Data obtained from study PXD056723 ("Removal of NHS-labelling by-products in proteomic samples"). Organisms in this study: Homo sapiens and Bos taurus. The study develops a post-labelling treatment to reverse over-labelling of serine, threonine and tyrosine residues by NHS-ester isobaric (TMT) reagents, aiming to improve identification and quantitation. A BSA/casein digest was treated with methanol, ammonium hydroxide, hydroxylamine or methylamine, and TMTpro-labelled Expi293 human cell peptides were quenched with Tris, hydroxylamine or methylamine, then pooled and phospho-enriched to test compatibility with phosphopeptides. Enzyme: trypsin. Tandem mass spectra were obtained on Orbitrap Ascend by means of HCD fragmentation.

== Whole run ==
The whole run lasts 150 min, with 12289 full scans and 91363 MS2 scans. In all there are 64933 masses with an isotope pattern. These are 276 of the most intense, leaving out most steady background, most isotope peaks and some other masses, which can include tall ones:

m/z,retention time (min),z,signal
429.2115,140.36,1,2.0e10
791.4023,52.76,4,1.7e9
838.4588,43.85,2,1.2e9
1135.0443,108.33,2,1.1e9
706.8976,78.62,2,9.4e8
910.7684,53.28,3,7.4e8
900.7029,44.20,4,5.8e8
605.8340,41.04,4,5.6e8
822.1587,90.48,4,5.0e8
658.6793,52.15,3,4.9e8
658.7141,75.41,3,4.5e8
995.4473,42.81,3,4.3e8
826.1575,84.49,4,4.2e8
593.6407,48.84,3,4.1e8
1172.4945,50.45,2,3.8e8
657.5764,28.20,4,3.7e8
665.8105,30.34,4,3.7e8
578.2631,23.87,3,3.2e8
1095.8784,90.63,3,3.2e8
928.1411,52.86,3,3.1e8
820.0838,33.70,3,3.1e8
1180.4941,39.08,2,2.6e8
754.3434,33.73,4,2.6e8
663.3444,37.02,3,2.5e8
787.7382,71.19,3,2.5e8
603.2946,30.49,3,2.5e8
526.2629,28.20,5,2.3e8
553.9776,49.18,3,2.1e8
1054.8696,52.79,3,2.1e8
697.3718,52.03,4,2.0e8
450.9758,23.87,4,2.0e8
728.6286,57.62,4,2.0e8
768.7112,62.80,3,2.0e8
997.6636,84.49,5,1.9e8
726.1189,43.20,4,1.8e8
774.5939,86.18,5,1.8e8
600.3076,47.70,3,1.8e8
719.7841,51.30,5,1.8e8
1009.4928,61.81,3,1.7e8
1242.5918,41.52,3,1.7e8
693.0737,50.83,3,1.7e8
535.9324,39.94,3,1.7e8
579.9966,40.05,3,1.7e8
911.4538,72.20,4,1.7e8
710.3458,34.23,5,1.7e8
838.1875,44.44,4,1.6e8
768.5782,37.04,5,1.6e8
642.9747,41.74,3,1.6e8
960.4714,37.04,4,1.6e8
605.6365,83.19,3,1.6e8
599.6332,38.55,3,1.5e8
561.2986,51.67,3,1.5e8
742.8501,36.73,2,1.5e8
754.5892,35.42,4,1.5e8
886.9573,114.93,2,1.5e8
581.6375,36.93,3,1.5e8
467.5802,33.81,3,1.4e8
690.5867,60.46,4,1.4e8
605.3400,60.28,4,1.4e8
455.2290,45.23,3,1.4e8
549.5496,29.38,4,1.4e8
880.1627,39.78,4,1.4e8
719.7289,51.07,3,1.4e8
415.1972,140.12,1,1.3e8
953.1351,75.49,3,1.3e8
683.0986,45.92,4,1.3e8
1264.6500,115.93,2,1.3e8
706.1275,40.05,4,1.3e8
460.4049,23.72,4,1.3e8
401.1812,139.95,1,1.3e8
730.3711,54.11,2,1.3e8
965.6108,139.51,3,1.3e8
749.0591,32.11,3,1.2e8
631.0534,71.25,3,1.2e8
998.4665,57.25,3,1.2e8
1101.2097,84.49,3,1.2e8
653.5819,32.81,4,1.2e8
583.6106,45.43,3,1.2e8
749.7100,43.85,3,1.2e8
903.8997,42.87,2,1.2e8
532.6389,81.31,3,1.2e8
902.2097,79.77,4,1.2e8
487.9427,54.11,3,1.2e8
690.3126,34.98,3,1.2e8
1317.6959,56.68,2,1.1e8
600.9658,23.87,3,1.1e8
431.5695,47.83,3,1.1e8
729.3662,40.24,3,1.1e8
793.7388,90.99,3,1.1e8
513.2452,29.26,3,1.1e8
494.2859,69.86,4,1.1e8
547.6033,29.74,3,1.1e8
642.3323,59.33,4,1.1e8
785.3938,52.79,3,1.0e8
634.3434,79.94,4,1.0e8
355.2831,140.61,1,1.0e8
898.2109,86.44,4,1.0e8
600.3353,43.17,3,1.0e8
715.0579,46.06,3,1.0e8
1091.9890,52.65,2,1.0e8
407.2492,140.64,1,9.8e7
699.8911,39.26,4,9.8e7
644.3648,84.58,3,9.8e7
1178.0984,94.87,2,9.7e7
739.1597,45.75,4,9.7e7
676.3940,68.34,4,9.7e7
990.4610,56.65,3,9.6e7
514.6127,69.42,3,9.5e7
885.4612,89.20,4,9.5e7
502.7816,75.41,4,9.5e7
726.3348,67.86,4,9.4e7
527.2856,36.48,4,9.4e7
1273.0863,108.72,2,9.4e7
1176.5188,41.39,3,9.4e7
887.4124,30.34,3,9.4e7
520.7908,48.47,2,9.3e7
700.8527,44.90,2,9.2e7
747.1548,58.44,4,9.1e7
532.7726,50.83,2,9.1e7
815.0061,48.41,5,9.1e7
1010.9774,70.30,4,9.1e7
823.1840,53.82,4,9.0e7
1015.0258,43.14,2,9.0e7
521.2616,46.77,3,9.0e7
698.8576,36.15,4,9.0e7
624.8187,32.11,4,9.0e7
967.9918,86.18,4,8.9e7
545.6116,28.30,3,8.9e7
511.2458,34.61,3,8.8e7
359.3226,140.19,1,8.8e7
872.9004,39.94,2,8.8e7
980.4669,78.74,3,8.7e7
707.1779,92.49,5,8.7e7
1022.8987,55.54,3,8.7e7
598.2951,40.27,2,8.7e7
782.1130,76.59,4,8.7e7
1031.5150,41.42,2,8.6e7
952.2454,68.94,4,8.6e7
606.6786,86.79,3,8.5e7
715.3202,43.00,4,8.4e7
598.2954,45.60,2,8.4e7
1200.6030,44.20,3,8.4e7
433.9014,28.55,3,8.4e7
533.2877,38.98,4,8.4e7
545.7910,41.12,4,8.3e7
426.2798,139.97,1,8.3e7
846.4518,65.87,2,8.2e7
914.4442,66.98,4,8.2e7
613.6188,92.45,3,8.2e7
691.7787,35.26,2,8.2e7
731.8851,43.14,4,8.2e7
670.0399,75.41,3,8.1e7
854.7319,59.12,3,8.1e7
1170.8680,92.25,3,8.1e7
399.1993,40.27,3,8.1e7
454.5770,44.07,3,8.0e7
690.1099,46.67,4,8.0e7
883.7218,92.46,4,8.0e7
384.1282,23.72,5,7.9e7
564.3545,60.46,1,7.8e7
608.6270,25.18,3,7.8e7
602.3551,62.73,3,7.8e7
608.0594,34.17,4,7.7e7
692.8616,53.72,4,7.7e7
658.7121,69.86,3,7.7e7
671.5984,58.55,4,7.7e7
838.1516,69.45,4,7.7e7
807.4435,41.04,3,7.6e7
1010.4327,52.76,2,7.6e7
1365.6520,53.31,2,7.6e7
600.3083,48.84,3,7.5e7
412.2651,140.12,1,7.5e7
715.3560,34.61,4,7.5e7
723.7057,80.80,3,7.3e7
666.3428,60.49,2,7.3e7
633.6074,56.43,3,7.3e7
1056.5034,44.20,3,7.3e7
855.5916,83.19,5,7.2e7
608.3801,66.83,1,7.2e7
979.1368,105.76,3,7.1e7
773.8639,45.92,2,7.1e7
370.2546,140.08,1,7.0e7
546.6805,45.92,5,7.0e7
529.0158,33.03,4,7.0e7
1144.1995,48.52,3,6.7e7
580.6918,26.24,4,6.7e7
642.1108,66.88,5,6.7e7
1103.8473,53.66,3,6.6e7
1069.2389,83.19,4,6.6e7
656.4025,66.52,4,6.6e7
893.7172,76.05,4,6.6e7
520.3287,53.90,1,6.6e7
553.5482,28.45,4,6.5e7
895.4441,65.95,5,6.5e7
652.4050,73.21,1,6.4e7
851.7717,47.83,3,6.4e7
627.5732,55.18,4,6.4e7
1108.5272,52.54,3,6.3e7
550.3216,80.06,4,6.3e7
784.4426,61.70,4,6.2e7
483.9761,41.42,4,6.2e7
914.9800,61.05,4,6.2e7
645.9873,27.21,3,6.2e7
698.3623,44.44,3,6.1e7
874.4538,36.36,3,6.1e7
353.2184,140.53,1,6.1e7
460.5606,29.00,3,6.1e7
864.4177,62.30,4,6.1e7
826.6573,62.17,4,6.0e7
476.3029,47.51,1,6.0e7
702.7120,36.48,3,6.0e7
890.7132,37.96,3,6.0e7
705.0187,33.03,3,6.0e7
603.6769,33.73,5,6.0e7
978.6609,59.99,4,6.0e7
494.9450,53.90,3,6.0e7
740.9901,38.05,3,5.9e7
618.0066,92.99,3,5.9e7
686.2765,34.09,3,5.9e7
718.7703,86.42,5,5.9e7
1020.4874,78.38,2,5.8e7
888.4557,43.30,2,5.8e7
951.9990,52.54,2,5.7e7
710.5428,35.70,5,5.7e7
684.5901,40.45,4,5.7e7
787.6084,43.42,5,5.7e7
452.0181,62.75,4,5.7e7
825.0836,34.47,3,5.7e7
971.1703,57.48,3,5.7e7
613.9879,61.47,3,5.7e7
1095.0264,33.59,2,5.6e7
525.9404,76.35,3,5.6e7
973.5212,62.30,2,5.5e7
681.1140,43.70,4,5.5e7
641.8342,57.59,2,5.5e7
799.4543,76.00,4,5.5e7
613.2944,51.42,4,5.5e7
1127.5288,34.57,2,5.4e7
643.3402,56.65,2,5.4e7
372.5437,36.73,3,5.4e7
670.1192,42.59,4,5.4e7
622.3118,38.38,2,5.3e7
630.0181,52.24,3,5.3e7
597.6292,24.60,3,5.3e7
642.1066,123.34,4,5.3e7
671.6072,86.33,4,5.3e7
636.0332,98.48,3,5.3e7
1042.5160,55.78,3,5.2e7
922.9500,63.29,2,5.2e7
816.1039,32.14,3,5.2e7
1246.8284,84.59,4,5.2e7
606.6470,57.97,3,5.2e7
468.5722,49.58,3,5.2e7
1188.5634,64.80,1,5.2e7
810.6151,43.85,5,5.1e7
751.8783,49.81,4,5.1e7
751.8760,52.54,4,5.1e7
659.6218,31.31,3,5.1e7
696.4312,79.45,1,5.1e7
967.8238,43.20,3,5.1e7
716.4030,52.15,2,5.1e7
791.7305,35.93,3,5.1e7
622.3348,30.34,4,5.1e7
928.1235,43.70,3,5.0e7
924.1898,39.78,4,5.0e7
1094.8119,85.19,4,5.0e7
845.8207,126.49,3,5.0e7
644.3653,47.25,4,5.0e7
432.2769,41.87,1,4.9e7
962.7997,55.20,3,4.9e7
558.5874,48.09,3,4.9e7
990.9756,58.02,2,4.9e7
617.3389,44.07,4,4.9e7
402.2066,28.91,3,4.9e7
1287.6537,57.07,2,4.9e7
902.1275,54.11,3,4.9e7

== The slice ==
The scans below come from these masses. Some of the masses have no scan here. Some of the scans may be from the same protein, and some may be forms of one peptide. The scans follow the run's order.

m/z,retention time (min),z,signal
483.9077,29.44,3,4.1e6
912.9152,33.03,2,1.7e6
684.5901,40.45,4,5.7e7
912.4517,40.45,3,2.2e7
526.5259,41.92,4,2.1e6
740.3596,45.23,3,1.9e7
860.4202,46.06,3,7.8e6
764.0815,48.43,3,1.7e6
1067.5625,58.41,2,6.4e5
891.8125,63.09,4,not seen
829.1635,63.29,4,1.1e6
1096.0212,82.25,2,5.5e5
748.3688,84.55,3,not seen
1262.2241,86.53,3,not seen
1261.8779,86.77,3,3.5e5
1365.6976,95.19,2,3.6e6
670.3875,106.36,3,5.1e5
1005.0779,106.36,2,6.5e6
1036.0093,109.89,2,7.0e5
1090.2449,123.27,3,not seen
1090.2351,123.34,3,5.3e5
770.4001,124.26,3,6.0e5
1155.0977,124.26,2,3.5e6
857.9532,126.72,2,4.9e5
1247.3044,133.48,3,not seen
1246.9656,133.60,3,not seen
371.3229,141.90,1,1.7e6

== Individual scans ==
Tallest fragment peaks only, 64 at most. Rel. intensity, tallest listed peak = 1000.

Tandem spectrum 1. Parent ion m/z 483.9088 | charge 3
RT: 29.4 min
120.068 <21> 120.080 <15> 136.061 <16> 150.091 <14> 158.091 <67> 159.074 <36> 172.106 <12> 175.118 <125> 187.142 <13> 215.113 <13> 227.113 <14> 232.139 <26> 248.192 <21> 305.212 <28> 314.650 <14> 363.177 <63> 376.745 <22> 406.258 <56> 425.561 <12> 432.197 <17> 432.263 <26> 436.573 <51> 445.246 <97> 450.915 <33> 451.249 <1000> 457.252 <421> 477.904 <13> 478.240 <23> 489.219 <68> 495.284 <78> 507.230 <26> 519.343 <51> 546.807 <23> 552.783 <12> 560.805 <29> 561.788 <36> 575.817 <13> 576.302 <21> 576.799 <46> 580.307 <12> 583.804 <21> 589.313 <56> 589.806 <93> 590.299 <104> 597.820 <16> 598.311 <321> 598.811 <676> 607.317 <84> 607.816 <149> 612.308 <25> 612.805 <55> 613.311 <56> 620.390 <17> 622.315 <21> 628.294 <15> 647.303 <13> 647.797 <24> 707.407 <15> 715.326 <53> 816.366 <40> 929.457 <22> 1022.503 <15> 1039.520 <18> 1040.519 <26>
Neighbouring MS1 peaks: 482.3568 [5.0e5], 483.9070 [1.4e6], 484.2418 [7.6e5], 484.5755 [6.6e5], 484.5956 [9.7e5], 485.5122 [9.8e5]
Peak assignments: y1 (175.118); y2 (232.139); y3 (363.177); b1 (406.258); b2 (519.343); b3 (620.390); b5^2 (432.263); y1-NH3 (158.091); y2-NH3 (215.113); y4-H3PO4 (432.197); y5-H3PO4 (489.219); b7-H3PO4^2 (495.284); b8-H3PO4^2 (560.805); b9-H3PO4^2 (589.313); precursor-H3PO4^3 (451.249); precursor-H2O^3 (477.904); intact tag (305.212)
Best hit: [TMTpro]-TLTSRGS[Phospho]MGR
How sure: 0.85
Competing matches: [TMTpro]-TLTS[Phospho]RGSMGR 0.10

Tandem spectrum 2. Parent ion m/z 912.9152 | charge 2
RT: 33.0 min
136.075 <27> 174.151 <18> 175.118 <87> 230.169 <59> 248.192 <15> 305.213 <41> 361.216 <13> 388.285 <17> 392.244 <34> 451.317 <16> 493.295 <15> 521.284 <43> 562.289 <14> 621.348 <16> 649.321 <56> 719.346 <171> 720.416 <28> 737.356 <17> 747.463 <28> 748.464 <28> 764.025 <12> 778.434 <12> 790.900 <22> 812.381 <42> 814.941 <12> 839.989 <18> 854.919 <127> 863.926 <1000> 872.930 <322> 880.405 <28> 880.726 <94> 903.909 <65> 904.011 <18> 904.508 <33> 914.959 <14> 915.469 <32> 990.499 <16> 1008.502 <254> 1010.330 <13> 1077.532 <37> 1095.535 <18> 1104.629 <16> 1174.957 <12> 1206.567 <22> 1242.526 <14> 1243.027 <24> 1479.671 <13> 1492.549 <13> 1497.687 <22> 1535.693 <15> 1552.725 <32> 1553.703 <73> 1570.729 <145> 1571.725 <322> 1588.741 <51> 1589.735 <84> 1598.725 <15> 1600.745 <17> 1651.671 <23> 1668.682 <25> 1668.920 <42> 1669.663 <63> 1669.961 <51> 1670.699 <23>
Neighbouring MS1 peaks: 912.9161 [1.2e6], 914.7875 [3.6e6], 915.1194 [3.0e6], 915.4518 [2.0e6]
Peak assignments: y1 (175.118); y3 (361.216); y5 (562.289); y6 (649.321); y7 (812.381); y9 (1008.502); b1 (392.244); b2 (521.284); y9-H2O (990.499); y10-H3PO4 (1077.532); y11-H3PO4 (1206.567); b4-H3PO4 (719.346); b6-H3PO4 (915.469); b12-H3PO4 (1552.725); a2 (493.295); precursor-H3PO4^2 (863.926); precursor-H2O^2 (903.909); imm(Y) (136.075); intact tag (305.213)
Best hit: [TMTpro]-SEES[Phospho]PVYSNSSVR
How sure: 0.99
Competing matches: none close

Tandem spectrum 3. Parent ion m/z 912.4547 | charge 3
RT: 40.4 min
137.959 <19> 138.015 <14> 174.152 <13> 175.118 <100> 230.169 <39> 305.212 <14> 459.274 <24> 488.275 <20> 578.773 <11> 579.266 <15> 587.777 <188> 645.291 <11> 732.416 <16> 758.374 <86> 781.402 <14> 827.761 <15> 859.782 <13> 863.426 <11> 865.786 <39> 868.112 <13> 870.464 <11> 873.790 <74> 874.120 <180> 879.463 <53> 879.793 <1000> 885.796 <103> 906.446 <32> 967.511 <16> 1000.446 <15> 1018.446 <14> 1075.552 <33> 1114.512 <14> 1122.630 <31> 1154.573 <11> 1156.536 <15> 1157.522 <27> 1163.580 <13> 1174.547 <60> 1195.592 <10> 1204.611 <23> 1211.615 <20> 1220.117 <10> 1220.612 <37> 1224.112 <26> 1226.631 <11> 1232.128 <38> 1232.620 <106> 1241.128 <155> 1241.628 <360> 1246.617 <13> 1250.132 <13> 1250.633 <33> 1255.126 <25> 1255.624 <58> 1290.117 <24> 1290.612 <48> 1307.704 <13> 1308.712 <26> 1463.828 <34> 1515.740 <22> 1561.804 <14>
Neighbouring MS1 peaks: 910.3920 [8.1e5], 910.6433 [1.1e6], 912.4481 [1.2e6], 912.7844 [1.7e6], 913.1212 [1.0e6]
Peak assignments: y1 (175.118); y3 (459.274); y9 (1174.547); y9^2 (587.777); y10^2 (645.291); y12 (1515.740); y12^2 (758.374); y15^2 (1075.552); b6 (1220.612); b9 (1561.804); b9^2 (781.402); y9-H2O (1156.536); y9-NH3 (1157.522); y9-H2O^2 (578.773); y9-NH3^2 (579.266); b3-H3PO4 (488.275); b6-H3PO4 (1122.630); b9-H3PO4 (1463.828); b9-H3PO4^2 (732.416); b17-H3PO4^2 (1232.128); precursor-H3PO4^3 (879.793); precursor-H2O^3 (906.446); intact tag (305.212); b17-H3PO4^2 M+1 (1232.620)
Best hit: [TMTpro]-GGS[Phospho]SK[TMTpro]DLLDNQSQEEQRR
How sure: 0.85
Competing matches: something else 0.15

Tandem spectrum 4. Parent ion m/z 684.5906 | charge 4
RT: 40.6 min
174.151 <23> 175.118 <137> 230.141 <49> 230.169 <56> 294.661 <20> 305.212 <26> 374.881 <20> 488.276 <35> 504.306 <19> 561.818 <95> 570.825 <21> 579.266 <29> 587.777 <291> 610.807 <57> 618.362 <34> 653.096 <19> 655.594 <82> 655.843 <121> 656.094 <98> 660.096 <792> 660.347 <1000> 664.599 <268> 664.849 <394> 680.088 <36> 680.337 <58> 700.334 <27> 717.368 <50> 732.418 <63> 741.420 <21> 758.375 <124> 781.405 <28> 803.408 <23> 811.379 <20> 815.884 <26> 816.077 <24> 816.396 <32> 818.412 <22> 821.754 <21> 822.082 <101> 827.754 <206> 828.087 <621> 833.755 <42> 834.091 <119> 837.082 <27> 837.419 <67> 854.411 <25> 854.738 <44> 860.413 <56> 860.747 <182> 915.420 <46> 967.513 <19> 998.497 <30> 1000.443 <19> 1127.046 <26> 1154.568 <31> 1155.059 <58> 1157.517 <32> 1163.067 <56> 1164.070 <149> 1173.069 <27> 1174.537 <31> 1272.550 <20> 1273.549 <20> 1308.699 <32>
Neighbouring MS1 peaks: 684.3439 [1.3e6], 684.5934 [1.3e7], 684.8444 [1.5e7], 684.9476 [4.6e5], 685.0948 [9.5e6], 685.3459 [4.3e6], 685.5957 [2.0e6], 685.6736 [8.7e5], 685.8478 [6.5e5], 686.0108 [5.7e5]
Same neutral mass as scan 3, at another charge and at about the same time. The peaks in common include scan 3's b9^2, y1, y9, y9^2 and y12^2.
Peak assignments: y1 (175.118); y3^2 (230.141); y4^2 (294.661); y5 (717.368); y9 (1174.537); y9^2 (587.777); y12^2 (758.375); y13^2 (815.884); b6^2 (610.807); b9^2 (781.405); b17^3 (854.411); y5-NH3 (700.334); y7-NH3 (915.420); y9-NH3 (1157.517); y9-NH3^2 (579.266); y10-NH3 (1272.550); b3-H3PO4 (488.276); b5-H3PO4^2 (504.306); b6-H3PO4^2 (561.818); b7-H3PO4^2 (618.362); b9-H3PO4^2 (732.418); precursor-H3PO4^4 (660.096); precursor-H2O^4 (680.088); precursor-NH3^4 (680.337); intact tag (305.212); precursor-H3PO4^4 M+1 (660.347); b17^3 M+1 (854.738); y10-NH3 M+1 (1273.549)
Best hit: [TMTpro]-GGS[Phospho]SK[TMTpro]DLLDNQSQEEQRR
How sure: 0.80
Competing matches: [TMTpro]-GGSS[Phospho]K[TMTpro]DLLDNQSQEEQRR 0.20

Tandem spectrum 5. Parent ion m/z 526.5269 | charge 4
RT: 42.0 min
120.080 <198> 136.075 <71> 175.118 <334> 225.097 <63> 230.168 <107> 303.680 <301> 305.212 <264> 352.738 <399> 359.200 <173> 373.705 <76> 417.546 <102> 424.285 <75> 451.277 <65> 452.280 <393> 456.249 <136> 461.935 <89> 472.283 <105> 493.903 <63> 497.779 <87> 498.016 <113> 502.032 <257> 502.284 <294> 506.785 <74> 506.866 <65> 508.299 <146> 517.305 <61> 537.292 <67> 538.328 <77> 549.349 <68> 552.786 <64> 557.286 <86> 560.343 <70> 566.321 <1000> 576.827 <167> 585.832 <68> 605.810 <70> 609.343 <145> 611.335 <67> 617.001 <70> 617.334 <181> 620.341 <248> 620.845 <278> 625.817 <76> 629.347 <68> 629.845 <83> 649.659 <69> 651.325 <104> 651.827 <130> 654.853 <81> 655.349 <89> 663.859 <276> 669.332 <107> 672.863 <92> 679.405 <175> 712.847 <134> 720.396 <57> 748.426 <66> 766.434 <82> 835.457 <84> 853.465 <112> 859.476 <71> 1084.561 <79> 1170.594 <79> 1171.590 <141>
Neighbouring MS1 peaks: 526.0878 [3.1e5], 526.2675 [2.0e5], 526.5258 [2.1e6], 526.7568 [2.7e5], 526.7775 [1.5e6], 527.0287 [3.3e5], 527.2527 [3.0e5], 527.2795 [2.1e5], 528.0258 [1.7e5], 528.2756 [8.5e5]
Peak assignments: y1 (175.118); y3^2 (352.738); y6^2 (557.286); y7^2 (625.817); y7^3 (417.546); y8^2 (669.332); y9^2 (712.847); b1 (452.280); b2 (566.321); b3 (679.405); b4 (766.434); b5 (853.465); b7^2 (552.786); y5-H3PO4^2 (451.277); y6-H3PO4^2 (508.299); y7-H3PO4^2 (576.827); y8-H3PO4^2 (620.341); y9-H3PO4^2 (663.859); y10-H3PO4^2 (720.396); b4-H2O (748.426); b5-H2O (835.457); b9-H3PO4^2 (651.325); a1 (424.285); a2 (538.328); precursor-H3PO4^4 (502.032); int. SH (225.097); imm(F) (120.080); intact tag (305.212); precursor-H3PO4^4 M+1 (502.284); y8-H3PO4^2 M+1 (620.845); b9-H3PO4^2 M+1 (651.827)
Best hit: [TMTpro]-FNISSHNQS[Phospho]PK[TMTpro]R
How sure: 0.50
Competing matches: [TMTpro]-FNLSSHNQS[Phospho]PK[TMTpro]R 0.50

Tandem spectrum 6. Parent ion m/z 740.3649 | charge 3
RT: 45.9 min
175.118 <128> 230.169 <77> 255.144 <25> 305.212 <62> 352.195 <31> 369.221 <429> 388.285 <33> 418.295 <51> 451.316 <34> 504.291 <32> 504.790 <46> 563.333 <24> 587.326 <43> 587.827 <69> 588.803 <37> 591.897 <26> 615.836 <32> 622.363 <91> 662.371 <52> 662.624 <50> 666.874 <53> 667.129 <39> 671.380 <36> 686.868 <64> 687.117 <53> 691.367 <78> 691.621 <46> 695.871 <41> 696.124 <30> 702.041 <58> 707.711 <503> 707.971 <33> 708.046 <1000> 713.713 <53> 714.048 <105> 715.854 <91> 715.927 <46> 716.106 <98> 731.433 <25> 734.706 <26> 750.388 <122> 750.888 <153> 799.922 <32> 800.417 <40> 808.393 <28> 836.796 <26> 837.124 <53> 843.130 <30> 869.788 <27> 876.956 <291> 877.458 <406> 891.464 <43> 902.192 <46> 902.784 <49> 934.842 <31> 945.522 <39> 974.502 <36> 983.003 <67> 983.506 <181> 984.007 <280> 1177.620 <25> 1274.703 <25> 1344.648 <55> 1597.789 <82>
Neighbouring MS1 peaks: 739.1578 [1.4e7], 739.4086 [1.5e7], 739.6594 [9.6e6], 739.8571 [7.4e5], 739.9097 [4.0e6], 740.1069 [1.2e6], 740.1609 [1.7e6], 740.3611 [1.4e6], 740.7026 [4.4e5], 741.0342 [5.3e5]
Peak assignments: y1 (175.118); y3 (369.221); b1 (418.295); b4 (731.433); b6 (945.522); b8^2 (615.836); b11^2 (750.388); b12^2 (799.922); y2-NH3 (255.144); y3-NH3 (352.195); y6-H3PO4 (622.363); y9-H3PO4 (891.464); y11-H3PO4^2 (588.803); b14-H3PO4^2 (876.956); precursor-H3PO4^3 (707.711); intact tag (305.212); precursor-H3PO4^3 M+1 (708.046); b11^2 M+1 (750.888); b12^2 M+1 (800.417); b14-H3PO4^2 M+1 (877.458)
Best hit: [TMTpro]-IGQQVDREPGDVAT[Phospho]PPR
How sure: 0.99
Competing matches: none close

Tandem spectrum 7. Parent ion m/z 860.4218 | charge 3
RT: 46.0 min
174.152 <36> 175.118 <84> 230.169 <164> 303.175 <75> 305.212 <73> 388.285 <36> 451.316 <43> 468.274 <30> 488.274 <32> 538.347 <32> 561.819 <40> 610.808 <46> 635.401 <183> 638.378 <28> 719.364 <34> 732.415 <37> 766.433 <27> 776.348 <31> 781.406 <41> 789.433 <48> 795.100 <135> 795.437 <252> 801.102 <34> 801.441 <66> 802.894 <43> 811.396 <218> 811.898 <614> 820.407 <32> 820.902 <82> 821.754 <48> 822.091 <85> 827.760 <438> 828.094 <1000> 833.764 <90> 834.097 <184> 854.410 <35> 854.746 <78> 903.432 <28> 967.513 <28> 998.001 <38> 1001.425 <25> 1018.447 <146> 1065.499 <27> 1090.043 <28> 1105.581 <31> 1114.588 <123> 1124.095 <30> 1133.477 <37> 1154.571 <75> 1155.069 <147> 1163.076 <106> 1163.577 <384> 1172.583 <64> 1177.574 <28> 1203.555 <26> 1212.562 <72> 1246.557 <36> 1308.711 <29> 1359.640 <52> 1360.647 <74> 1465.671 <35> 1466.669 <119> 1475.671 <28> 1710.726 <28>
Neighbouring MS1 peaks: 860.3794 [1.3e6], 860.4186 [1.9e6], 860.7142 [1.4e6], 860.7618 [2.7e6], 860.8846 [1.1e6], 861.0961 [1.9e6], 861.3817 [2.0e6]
Against scan 3, the neutral mass is about 156.10 Da lighter. Recurring here: that scan's b9^2 and y1. Shifted by that mass: scan 3's y3 to 303.175 (y2 here), y9 to 1018.447 (y8 here), y12 to 1359.640 (y11 here).
Peak assignments: y1 (175.118); y2 (303.175); y6 (776.348); y8 (1018.447); y9 (1133.477); y10 (1246.557); y11 (1359.640); b5 (1105.581); b6^2 (610.808); b9^2 (781.406); y8-NH3 (1001.425); b3-H3PO4 (488.274); b6-H3PO4^2 (561.819); b9-H3PO4^2 (732.415); b10-H3PO4^2 (789.433); b15-H3PO4^2 (1090.043); precursor-H3PO4^3 (827.760); precursor-H2O^3 (854.410); precursor-NH3^3 (854.746); intact tag (305.212); precursor-H3PO4^3 M+1 (828.094); y11 M+1 (1360.647)
Best hit: [TMTpro]-GGS[Phospho]SK[TMTpro]DLLDNQSQEEQR
How sure: 0.75
Competing matches: [TMTpro]-GGSS[Phospho]K[TMTpro]DLLDNQSQEEQR 0.20

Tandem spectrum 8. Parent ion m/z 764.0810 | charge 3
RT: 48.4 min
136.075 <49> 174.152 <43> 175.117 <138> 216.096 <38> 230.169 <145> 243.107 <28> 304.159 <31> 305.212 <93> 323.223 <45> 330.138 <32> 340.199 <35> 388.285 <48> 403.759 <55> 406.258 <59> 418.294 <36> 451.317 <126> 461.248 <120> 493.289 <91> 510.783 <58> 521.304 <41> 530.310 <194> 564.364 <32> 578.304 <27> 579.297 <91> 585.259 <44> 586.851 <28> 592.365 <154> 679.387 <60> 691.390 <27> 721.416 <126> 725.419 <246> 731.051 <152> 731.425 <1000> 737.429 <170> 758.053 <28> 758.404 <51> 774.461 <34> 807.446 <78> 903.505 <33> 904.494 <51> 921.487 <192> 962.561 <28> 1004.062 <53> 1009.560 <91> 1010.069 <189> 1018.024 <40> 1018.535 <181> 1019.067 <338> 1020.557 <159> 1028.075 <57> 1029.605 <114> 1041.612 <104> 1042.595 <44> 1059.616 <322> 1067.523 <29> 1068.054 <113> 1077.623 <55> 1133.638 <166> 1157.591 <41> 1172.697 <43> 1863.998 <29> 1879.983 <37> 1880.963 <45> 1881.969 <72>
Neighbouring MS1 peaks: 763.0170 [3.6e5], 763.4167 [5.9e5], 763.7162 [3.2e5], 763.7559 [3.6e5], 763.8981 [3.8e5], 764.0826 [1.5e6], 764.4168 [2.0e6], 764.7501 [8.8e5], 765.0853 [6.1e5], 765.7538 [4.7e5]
Peak assignments: y1 (175.117); y4^2 (403.759); y7 (1157.591); y7^2 (579.297); b1 (406.258); b2 (493.289); b4 (679.387); b5 (807.446); b6 (921.487); b7 (1020.557); b8 (1133.638); y6-H3PO4 (962.561); y7-H3PO4 (1059.616); y7-H3PO4^2 (530.310); y8-H3PO4 (1172.697); y8-H3PO4^2 (586.851); a3 (564.364); precursor-H3PO4^3 (731.425); precursor-NH3^3 (758.404); int. SQ (216.096); int. QN (243.107); int. SQN (330.138); intact tag (305.212)
Best hit: [TMTpro]-TSVSQNVIPSS[Phospho]AQK[TMTpro]R
How sure: 0.50
Competing matches: [TMTpro]-TSVSQNVIPS[Phospho]SAQK[TMTpro]R 0.45

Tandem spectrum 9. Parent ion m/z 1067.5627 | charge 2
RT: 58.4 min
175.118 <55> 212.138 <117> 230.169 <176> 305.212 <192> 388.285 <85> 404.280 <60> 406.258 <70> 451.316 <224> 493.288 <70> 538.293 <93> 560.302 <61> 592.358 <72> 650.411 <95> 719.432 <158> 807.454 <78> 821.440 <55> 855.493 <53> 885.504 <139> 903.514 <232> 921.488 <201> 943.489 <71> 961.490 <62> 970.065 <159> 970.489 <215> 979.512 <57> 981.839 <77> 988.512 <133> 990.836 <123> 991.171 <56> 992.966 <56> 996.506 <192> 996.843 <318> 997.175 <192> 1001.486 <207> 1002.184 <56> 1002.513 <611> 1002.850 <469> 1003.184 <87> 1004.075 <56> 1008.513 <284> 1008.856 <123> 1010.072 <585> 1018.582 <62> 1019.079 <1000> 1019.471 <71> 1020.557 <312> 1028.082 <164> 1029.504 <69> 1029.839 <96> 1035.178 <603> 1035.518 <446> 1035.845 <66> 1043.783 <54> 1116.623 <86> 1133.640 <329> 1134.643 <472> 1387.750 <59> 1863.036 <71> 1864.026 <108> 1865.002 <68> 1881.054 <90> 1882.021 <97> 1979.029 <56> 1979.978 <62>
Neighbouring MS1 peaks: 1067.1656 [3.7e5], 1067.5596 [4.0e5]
Peak assignments: y1 (451.316); y3 (650.411); y6 (1001.486); b1 (406.258); b2 (493.288); b3 (592.358); b5 (807.454); b6 (921.488); b7 (1020.557); b8 (1133.640); y4-H3PO4 (719.432); y6-H3PO4 (903.514); b8-NH3 (1116.623); precursor-H3PO4^2 (1018.582); intact tag (305.212)
Best hit: [TMTpro]-TSVSQNVIPSS[Phospho]AQK[TMTpro]
How sure: 0.95
Competing matches: none close

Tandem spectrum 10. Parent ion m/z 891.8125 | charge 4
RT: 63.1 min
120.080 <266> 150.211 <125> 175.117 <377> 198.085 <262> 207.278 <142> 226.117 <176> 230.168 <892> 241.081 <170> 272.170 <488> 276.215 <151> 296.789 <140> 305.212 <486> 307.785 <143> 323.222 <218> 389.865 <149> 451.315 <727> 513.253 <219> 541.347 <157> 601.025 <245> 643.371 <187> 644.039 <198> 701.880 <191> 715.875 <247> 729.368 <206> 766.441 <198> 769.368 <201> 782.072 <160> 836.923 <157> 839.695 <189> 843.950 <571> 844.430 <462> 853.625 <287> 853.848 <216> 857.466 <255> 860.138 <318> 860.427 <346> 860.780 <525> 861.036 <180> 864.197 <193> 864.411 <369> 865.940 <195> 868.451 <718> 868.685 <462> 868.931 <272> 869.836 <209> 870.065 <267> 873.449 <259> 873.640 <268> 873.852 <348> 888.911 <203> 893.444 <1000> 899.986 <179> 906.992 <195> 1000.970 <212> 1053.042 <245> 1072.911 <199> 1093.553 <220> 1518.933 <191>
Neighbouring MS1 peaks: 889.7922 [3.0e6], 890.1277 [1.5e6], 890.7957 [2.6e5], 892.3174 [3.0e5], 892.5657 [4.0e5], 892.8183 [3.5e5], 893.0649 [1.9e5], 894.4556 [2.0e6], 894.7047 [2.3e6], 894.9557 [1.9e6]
Peak assignments: no assignments
Best hit: no reliable match

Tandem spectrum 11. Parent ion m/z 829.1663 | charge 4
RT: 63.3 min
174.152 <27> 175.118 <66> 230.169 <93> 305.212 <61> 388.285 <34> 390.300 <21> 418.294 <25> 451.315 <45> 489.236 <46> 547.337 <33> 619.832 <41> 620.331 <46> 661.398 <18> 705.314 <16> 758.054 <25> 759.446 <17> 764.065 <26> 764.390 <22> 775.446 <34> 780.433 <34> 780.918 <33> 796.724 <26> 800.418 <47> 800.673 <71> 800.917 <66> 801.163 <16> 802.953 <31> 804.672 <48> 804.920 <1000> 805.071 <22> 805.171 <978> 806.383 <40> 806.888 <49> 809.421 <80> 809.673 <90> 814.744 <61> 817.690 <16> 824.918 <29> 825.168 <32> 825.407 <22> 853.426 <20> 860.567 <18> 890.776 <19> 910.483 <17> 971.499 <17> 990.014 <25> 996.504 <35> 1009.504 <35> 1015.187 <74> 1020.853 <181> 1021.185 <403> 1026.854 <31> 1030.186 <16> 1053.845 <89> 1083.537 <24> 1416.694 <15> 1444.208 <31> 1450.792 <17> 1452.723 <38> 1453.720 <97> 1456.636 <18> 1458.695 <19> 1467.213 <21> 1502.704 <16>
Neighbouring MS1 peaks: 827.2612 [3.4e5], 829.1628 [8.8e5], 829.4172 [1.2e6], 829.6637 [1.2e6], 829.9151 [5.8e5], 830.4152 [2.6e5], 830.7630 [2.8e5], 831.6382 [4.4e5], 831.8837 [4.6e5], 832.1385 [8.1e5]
Peak assignments: y1 (175.118); y4 (489.236); y6 (705.314); y8^2 (619.832); y11^2 (806.383); b1 (418.294); b2 (547.337); b4 (775.446); b6^2 (661.398); b9-H3PO4^2 (802.953); a1 (390.300); precursor-H3PO4^4 (804.672); intact tag (305.212); y8^2 M+1 (620.331); y11^2 M+1 (806.888)
Best hit: [TMTpro]-IEIDNK[TMTpro]VS[Phospho]DEEDK[TMTpro]TSEGQER
How sure: 0.90
Competing matches: none close

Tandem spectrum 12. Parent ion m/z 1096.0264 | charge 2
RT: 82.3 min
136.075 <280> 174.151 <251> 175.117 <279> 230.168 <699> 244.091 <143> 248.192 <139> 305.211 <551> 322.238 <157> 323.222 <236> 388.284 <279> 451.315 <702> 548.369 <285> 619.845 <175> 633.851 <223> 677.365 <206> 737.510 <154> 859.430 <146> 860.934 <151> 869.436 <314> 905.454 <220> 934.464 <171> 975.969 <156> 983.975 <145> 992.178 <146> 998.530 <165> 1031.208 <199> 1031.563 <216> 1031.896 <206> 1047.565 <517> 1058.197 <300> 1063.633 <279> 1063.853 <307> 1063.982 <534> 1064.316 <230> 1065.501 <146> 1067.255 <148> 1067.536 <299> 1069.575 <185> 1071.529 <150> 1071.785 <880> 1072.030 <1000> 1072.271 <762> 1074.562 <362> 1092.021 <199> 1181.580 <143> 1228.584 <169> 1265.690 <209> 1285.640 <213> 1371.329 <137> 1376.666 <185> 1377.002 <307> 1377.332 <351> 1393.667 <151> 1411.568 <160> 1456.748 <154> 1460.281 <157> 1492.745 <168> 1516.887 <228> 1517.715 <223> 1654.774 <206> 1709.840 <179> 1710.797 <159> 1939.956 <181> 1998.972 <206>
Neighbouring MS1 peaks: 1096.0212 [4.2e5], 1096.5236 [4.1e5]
Peak assignments: y1 (175.117); b1 (737.510); b3 (1071.529); b6 (1517.715); b7 (1654.774); b8-H2O^2 (869.436); b10-H2O (1998.972); intact tag (305.211)
Best hit: [TMTpro]-K[TMTpro]S[Phospho]S[Phospho]LFWHTFNR
How sure: 0.15
Competing matches: [TMTpro]-SEGGRNS[Phospho]RVTPAAANYR isolated at M+1 0.10; something else 0.75

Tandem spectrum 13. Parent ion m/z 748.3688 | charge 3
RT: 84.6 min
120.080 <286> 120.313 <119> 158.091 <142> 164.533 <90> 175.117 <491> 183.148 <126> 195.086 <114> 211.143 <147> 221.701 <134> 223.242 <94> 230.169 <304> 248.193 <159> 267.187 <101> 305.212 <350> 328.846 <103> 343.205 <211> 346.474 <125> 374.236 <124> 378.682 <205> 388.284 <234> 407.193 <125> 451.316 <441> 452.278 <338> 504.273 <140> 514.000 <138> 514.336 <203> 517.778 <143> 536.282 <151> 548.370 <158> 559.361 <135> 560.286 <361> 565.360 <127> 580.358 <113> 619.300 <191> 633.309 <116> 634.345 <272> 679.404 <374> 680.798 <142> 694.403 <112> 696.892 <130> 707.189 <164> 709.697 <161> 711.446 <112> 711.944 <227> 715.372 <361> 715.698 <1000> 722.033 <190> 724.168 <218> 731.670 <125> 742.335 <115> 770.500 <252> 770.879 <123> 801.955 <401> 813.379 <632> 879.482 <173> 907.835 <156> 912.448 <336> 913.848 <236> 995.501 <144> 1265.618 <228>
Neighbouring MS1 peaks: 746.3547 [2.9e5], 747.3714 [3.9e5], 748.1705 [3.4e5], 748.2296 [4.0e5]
Peak assignments: y1 (175.117); y4 (504.273); y5 (619.300); y6^2 (378.682); y7 (813.379); y7^2 (407.193); y8 (912.448); b1 (452.278); b2 (565.360); b3 (679.404); b5 (879.482); y1-NH3 (158.091); y13-H3PO4 (1265.618); y13-H3PO4^2 (633.309); precursor-H3PO4^3 (715.372); imm(F) (120.080); intact tag (305.212)
Best hit: [TMTpro]-FLNAEGS[Phospho]GGIVGHDEISR isolated at M+1
How sure: 0.90
Competing matches: none close

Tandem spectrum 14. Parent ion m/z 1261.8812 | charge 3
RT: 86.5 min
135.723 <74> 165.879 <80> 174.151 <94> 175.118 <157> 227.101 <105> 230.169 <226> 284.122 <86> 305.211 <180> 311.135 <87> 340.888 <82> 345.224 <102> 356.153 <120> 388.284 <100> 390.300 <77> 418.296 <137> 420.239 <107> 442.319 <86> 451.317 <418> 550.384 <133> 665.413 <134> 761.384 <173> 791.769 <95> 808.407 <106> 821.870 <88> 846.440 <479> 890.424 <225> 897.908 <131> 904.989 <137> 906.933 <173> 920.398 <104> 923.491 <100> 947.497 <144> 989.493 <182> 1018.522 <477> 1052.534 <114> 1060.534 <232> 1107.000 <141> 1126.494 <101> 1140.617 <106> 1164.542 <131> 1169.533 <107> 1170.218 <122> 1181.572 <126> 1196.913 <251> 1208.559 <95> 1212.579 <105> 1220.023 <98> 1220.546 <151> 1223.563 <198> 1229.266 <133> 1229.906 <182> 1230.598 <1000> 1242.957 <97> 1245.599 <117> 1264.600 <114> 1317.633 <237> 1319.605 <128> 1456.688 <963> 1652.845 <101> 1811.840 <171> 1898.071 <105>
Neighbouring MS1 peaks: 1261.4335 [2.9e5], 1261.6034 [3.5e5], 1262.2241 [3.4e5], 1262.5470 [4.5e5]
Peak assignments: y1 (175.118); y3 (345.224); y7 (846.440); y8 (947.497); y9 (1018.522); y11 (1230.598); y13 (1456.688); y17 (1811.840); b1 (420.239); b4 (761.384); b5 (890.424); b6 (989.493); b7 (1060.534); y11-H2O (1212.579); y17-NH3^2 (897.908); b10-H3PO4 (1317.633); int. PE (227.101); int. PDA (284.122); int. PGSN (356.153); intact tag (305.211)
Best hit: [TMTpro]-DHGFEVASTS[Phospho]PEDESPGSNPEPDATPFQEGLR
How sure: 0.45
Competing matches: [TMTpro]-DHGFEVASTSPEDES[Phospho]PGSNPEPDATPFQEGLR 0.25; [TMTpro]-DHGFEVAS[Phospho]TSPEDESPGSNPEPDATPFQEGLR 0.10; [TMTpro]-DHGFEVAST[Phospho]SPEDESPGSNPEPDATPFQEGLR 0.05

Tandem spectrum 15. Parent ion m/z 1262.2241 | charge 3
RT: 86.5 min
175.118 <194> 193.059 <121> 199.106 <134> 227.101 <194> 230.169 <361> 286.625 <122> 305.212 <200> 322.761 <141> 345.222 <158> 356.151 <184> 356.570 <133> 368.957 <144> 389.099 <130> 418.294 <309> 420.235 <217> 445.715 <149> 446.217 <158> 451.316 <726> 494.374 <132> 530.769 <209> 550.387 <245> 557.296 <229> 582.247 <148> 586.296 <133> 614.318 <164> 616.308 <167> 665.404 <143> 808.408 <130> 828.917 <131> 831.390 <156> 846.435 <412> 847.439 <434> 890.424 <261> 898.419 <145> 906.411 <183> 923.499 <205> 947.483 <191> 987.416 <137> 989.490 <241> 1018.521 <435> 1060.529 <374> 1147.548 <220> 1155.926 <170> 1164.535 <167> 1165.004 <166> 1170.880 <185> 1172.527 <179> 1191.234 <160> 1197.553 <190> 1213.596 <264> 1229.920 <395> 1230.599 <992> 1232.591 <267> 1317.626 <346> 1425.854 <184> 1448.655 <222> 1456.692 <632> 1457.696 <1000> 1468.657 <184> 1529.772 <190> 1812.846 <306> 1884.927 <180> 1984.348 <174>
Peak assignments: y1 (175.118); y3 (345.222); y7 (846.435); y8 (947.483); y9 (1018.521); y11 (1230.599); y13 (1456.692); b1 (420.235); b2 (557.296); b3 (614.318); b5 (890.424); b5^2 (445.715); b6 (989.490); b7 (1060.529); b7^2 (530.769); b8 (1147.548); b10-H3PO4 (1317.626); int. PGSN (356.151); int. PGSNPE (582.247); intact tag (305.212); b5^2 M+1 (446.217); y7 M+1 (847.439); y13 M+1 (1457.696)
Best hit: [TMTpro]-DHGFEVASTS[Phospho]PEDESPGSNPEPDATPFQEGLR isolated at M+1
How sure: 0.60
Competing matches: [TMTpro]-DHGFEVASTSPEDES[Phospho]PGSNPEPDATPFQEGLR isolated at M+1 0.20; [TMTpro]-DHGFEVAST[Phospho]SPEDESPGSNPEPDATPFQEGLR isolated at M+1 0.05; something else 0.15

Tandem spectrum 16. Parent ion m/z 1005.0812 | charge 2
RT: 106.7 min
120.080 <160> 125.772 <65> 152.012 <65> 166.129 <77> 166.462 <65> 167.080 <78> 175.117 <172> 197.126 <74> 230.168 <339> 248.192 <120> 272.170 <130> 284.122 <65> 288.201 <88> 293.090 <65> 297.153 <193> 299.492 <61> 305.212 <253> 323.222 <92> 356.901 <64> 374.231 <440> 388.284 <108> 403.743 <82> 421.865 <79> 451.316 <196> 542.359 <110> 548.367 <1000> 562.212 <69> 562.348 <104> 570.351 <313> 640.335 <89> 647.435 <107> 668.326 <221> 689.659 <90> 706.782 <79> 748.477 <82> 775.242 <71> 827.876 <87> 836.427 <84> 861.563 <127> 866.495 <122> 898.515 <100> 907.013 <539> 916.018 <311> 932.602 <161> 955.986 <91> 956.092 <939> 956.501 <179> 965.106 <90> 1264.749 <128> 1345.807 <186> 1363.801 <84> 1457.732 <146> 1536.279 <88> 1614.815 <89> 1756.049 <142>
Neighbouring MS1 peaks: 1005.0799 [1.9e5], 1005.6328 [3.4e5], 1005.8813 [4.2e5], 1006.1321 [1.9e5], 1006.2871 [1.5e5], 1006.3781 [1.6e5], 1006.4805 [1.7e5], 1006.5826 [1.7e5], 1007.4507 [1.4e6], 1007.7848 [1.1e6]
Peak assignments: y1 (451.316); y2 (548.367); y3 (647.435); y4 (748.477); y5 (861.563); y6 (932.602); b3 (668.326); b3-H3PO4 (570.351); b6-H3PO4 (866.495); b10-H3PO4 (1264.749); a3 (640.335); precursor-H3PO4^2 (956.092); int. PAQ (297.153); intact tag (305.212)
Best hit: [TMTpro]-S[Phospho]PVPAQIAITVPK[TMTpro]
How sure: 0.99
Competing matches: none close

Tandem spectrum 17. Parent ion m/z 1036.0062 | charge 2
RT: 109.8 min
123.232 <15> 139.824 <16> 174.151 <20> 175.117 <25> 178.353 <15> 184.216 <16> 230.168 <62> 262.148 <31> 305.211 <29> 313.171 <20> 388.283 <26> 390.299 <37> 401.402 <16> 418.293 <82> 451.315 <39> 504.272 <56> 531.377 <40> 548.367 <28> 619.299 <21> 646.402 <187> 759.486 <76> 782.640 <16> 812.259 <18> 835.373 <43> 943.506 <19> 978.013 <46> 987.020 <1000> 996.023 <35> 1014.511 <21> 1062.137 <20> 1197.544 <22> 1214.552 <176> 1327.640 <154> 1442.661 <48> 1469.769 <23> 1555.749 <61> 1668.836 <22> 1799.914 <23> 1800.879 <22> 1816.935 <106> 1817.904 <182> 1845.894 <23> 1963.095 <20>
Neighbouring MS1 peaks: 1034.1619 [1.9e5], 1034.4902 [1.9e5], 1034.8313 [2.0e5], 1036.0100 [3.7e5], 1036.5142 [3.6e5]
Peak assignments: y2 (262.148); y4 (504.272); y5 (619.299); y7 (835.373); b1 (418.293); b2 (531.377); b3 (646.402); b4 (759.486); y12-H3PO4 (1214.552); y13-H3PO4 (1327.640); y14-H3PO4 (1442.661); y15-H3PO4 (1555.749); b12-H3PO4 (1469.769); a1 (390.299); precursor-H3PO4^2 (987.020); intact tag (305.211)
Best hit: [TMTpro]-LLDLPAAAS[Phospho]SEDIERS
How sure: 0.95
Competing matches: none close

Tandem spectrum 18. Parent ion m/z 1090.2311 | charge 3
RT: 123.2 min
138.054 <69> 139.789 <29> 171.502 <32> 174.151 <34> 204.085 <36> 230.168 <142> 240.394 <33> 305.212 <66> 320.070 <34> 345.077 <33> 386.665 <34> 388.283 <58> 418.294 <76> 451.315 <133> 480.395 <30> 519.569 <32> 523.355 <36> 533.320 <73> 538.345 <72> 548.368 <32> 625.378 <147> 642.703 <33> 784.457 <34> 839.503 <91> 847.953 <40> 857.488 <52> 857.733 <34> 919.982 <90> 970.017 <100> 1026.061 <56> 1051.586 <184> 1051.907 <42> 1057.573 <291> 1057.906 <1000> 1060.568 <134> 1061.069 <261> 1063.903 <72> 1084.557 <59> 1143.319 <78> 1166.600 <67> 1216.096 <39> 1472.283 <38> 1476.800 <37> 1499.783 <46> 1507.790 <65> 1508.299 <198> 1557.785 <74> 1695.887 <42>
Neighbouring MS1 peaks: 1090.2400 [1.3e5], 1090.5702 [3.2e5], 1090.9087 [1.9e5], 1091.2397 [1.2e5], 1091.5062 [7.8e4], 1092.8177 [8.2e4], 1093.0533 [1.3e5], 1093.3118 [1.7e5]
Peak assignments: y1 (451.315); y2 (538.345); y3 (625.378); y5 (839.503); y7 (1051.586); b1 (418.294); b2 (533.320); b13^2 (847.953); b15^2 (919.982); b17^2 (1026.061); y12-H3PO4 (1476.800); b18-H3PO4^2 (1060.568); b20-H3PO4^2 (1166.600); precursor-H3PO4^3 (1057.573); precursor-NH3^3 (1084.557); intact tag (305.212); precursor-H3PO4^3 M+1 (1057.906); b18-H3PO4^2 M+1 (1061.069)
Best hit: [TMTpro]-IDYQGRPSGGFVISGVLS[Phospho]PDTISSK[TMTpro]
How sure: 0.90
Competing matches: none close

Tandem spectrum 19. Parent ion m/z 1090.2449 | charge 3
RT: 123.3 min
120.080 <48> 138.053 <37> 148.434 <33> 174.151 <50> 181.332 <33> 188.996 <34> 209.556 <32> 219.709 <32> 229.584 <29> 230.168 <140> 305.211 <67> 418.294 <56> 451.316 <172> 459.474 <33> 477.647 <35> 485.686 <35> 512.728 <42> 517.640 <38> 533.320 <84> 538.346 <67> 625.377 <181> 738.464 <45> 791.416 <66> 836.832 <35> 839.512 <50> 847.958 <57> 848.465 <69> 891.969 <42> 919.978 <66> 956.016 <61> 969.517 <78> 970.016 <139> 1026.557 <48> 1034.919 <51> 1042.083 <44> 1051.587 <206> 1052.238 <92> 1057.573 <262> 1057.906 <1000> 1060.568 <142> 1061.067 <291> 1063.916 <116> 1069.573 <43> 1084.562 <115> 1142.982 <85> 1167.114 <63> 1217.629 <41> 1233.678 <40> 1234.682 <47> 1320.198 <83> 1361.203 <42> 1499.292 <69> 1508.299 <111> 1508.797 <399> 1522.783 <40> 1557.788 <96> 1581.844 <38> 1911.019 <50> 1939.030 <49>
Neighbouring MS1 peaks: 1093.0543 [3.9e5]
The same precursor as scan 18 and at about the same time. The peaks in common include scan 18's b2, b13^2, b15^2, y1, y2, y3, y5 and y7.
Peak assignments: y1 (451.316); y2 (538.346); y3 (625.377); y4 (738.464); y5 (839.512); y7 (1051.587); b1 (418.294); b2 (533.320); b12 (1581.844); b12^2 (791.416); b13^2 (847.958); b15^2 (919.978); b16^2 (969.517); y9-H3PO4 (1233.678); b18-H3PO4^2 (1060.568); precursor-H3PO4^3 (1057.573); precursor-NH3^3 (1084.562); imm(F) (120.080); intact tag (305.211); b13^2 M+1 (848.465); b16^2 M+1 (970.016); b18-H3PO4^2 M+1 (1061.067); y9-H3PO4 M+1 (1234.682)
Best hit: [TMTpro]-IDYQGRPSGGFVISGVLS[Phospho]PDTISSK[TMTpro]
How sure: 0.90
Competing matches: none close

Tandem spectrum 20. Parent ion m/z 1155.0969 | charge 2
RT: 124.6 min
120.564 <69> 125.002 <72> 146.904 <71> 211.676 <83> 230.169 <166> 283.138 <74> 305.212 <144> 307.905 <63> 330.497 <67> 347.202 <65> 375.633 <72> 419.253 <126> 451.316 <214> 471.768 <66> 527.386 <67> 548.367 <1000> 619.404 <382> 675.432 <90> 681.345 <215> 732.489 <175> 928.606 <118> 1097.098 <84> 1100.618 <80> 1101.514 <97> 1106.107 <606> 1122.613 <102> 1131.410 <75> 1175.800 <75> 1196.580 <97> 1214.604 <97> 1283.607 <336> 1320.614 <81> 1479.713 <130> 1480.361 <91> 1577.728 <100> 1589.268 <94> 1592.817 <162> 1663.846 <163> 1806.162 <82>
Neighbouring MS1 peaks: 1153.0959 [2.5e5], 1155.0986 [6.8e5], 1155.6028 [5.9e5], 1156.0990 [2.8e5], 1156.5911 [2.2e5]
Peak assignments: y1 (451.316); y2 (548.367); y3 (619.404); y4 (732.489); y6 (928.606); b1 (419.253); b3 (681.345); b7 (1101.514); b8 (1214.604); b8-H2O (1196.580); b9-H3PO4 (1283.607); b11-H3PO4 (1479.713); b12-H3PO4 (1592.817); b13-H3PO4 (1663.846); precursor-H3PO4^2 (1106.107); intact tag (305.212)
Best hit: [TMTpro]-NFDFEGSLS[Phospho]PVIAPK[TMTpro]
How sure: 0.98
Competing matches: none close

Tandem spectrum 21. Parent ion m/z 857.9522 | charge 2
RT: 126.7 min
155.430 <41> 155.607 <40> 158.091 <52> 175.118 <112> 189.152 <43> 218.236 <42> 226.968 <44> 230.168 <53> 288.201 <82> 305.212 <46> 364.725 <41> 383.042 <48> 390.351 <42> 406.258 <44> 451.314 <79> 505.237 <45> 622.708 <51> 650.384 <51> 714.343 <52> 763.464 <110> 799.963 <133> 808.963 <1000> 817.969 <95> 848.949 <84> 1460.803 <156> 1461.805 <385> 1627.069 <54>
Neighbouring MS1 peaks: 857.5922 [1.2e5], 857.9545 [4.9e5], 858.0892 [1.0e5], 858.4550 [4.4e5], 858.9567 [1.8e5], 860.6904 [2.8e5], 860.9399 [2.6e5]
Peak assignments: y1 (175.118); y2 (288.201); b1 (406.258); b3 (650.384); b4 (763.464); y1-NH3 (158.091); precursor-H3PO4^2 (808.963); precursor-H2O^2 (848.949); intact tag (305.212)
Best hit: [TMTpro]-TLMLPLTEGS[Phospho]LR
How sure: 0.65
Competing matches: [TMTpro]-TLMLPLT[Phospho]EGSLR 0.25

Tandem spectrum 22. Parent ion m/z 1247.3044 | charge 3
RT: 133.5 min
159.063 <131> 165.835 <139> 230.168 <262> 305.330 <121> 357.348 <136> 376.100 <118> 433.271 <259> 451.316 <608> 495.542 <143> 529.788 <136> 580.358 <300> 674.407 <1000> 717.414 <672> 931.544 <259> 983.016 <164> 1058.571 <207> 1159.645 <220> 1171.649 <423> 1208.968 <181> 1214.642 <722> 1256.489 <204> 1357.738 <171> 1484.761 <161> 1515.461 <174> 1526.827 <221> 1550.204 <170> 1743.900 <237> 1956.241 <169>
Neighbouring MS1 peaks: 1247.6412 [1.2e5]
Peak assignments: y1 (451.316); y2 (580.358); y3 (717.414); y5 (931.544); y7 (1159.645); y15^2 (983.016); b1 (433.271); b3 (674.407); b7 (1058.571); b8 (1171.649); b9 (1357.738); y11-H3PO4 (1526.827)
Best hit: [TMTpro]-QLQPASELWSSDGAAGLVGS[Phospho]LQEVTIHEK[TMTpro] isolated at M+1
How sure: 0.75
Competing matches: [TMTpro]-QLQPASELWSS[Phospho]DGAAGLVGSLQEVTIHEK[TMTpro] isolated at M+1 0.10; something else 0.15

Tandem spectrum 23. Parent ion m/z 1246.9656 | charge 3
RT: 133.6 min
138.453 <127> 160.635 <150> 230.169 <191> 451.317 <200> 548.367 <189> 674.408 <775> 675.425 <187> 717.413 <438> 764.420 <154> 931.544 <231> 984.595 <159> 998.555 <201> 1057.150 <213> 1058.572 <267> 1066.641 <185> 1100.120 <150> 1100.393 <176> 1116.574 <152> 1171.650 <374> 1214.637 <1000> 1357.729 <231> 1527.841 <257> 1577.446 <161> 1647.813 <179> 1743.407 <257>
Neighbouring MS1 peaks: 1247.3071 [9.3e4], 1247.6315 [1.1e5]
Peak assignments: y1 (451.317); y3 (717.413); y5 (931.544); b3 (674.408); b7 (1058.572); b8 (1171.650); b9 (1357.729); y11-NH3^2 (764.420)
Best hit: [TMTpro]-QLQPASELWSS[Phospho]DGAAGLVGSLQEVTIHEK[TMTpro]
How sure: 0.35
Competing matches: [TMTpro]-QLQPASELWSSDGAAGLVGS[Phospho]LQEVTIHEK[TMTpro] 0.35; [TMTpro]-QLQPASELWS[Phospho]SDGAAGLVGSLQEVTIHEK[TMTpro] 0.20

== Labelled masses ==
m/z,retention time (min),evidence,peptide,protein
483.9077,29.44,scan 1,[TMTpro]-TLTSRGS[Phospho]MGR (site uncertain),EIF4G3
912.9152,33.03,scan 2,[TMTpro]-SEES[Phospho]PVYSNSSVR,CENPC
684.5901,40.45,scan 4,[TMTpro]-GGS[Phospho]SK[TMTpro]DLLDNQSQEEQRR (site uncertain),EIF4G3
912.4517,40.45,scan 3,[TMTpro]-GGS[Phospho]SK[TMTpro]DLLDNQSQEEQRR,EIF4G3
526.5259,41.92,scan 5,[TMTpro]-FNISSHNQS[Phospho]PK[TMTpro]R (I or L uncertain),ANAPC1
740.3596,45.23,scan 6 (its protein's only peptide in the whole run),[TMTpro]-IGQQVDREPGDVAT[Phospho]PPR,ORC6 (rests on one peptide)
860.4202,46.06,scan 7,[TMTpro]-GGS[Phospho]SK[TMTpro]DLLDNQSQEEQR (site uncertain),EIF4G3
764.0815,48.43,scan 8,[TMTpro]-TSVSQNVIPSS[Phospho]AQK[TMTpro]R (site uncertain),CENPC
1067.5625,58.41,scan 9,[TMTpro]-TSVSQNVIPSS[Phospho]AQK[TMTpro],CENPC
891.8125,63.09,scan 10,unknown,-
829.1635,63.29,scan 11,[TMTpro]-IEIDNK[TMTpro]VS[Phospho]DEEDK[TMTpro]TSEGQER,CENPC
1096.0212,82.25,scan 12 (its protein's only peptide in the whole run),[TMTpro]-K[TMTpro]S[Phospho]S[Phospho]LFWHTFNR (only a guess),"SPATA13, if the peptide is right (rests on one peptide)"
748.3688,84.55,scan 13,[TMTpro]-FLNAEGS[Phospho]GGIVGHDEISR isolated at M+1,CENPC
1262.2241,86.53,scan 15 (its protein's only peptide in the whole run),[TMTpro]-DHGFEVASTS[Phospho]PEDESPGSNPEPDATPFQEGLR isolated at M+1 (site uncertain),CASP9 (rests on one peptide)
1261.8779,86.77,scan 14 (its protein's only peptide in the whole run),[TMTpro]-DHGFEVASTS[Phospho]PEDESPGSNPEPDATPFQEGLR (site uncertain),CASP9 (rests on one peptide)
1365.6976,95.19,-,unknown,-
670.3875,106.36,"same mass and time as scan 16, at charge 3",[TMTpro]-S[Phospho]PVPAQIAITVPK[TMTpro],EIF4G3
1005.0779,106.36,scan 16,[TMTpro]-S[Phospho]PVPAQIAITVPK[TMTpro],EIF4G3
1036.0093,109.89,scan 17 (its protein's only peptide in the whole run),[TMTpro]-LLDLPAAAS[Phospho]SEDIERS,GAL (rests on one peptide)
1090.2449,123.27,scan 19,[TMTpro]-IDYQGRPSGGFVISGVLS[Phospho]PDTISSK[TMTpro],CENPC
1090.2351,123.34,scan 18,[TMTpro]-IDYQGRPSGGFVISGVLS[Phospho]PDTISSK[TMTpro],CENPC
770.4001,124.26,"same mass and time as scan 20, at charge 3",[TMTpro]-NFDFEGSLS[Phospho]PVIAPK[TMTpro],ANAPC1
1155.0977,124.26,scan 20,[TMTpro]-NFDFEGSLS[Phospho]PVIAPK[TMTpro],ANAPC1
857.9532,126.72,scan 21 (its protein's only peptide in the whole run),[TMTpro]-TLMLPLTEGS[Phospho]LR (site uncertain),MIGA2 (rests on one peptide)
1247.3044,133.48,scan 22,[TMTpro]-QLQPASELWSSDGAAGLVGS[Phospho]LQEVTIHEK[TMTpro] isolated at M+1 (site uncertain),ANAPC1
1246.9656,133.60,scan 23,[TMTpro]-QLQPASELWSS[Phospho]DGAAGLVGSLQEVTIHEK[TMTpro] (site uncertain),ANAPC1
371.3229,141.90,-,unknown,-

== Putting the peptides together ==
- Scans 1, 3, 4, 7 and 16: 4 peptides of Eukaryotic translation initiation factor 4 gamma 3 (EIF4G3, O43432). These scans cover residues 495-507, 1125-1134 and 1154-1171 of its 1585 residues.
- Scans 2, 8, 9, 11, 13, 18 and 19: 6 peptides of Centromere protein C (CENPC, Q03188). These scans cover residues 167-181, 218-237, 535-547, 594-611 and 756-780 of its 943 residues.
- Scans 5, 20, 22 and 23: 3 peptides of Anaphase-promoting complex subunit 1 (ANAPC1, Q9H1A4). These scans cover residues 41-69, 369-380 and 680-694 of its 1944 residues.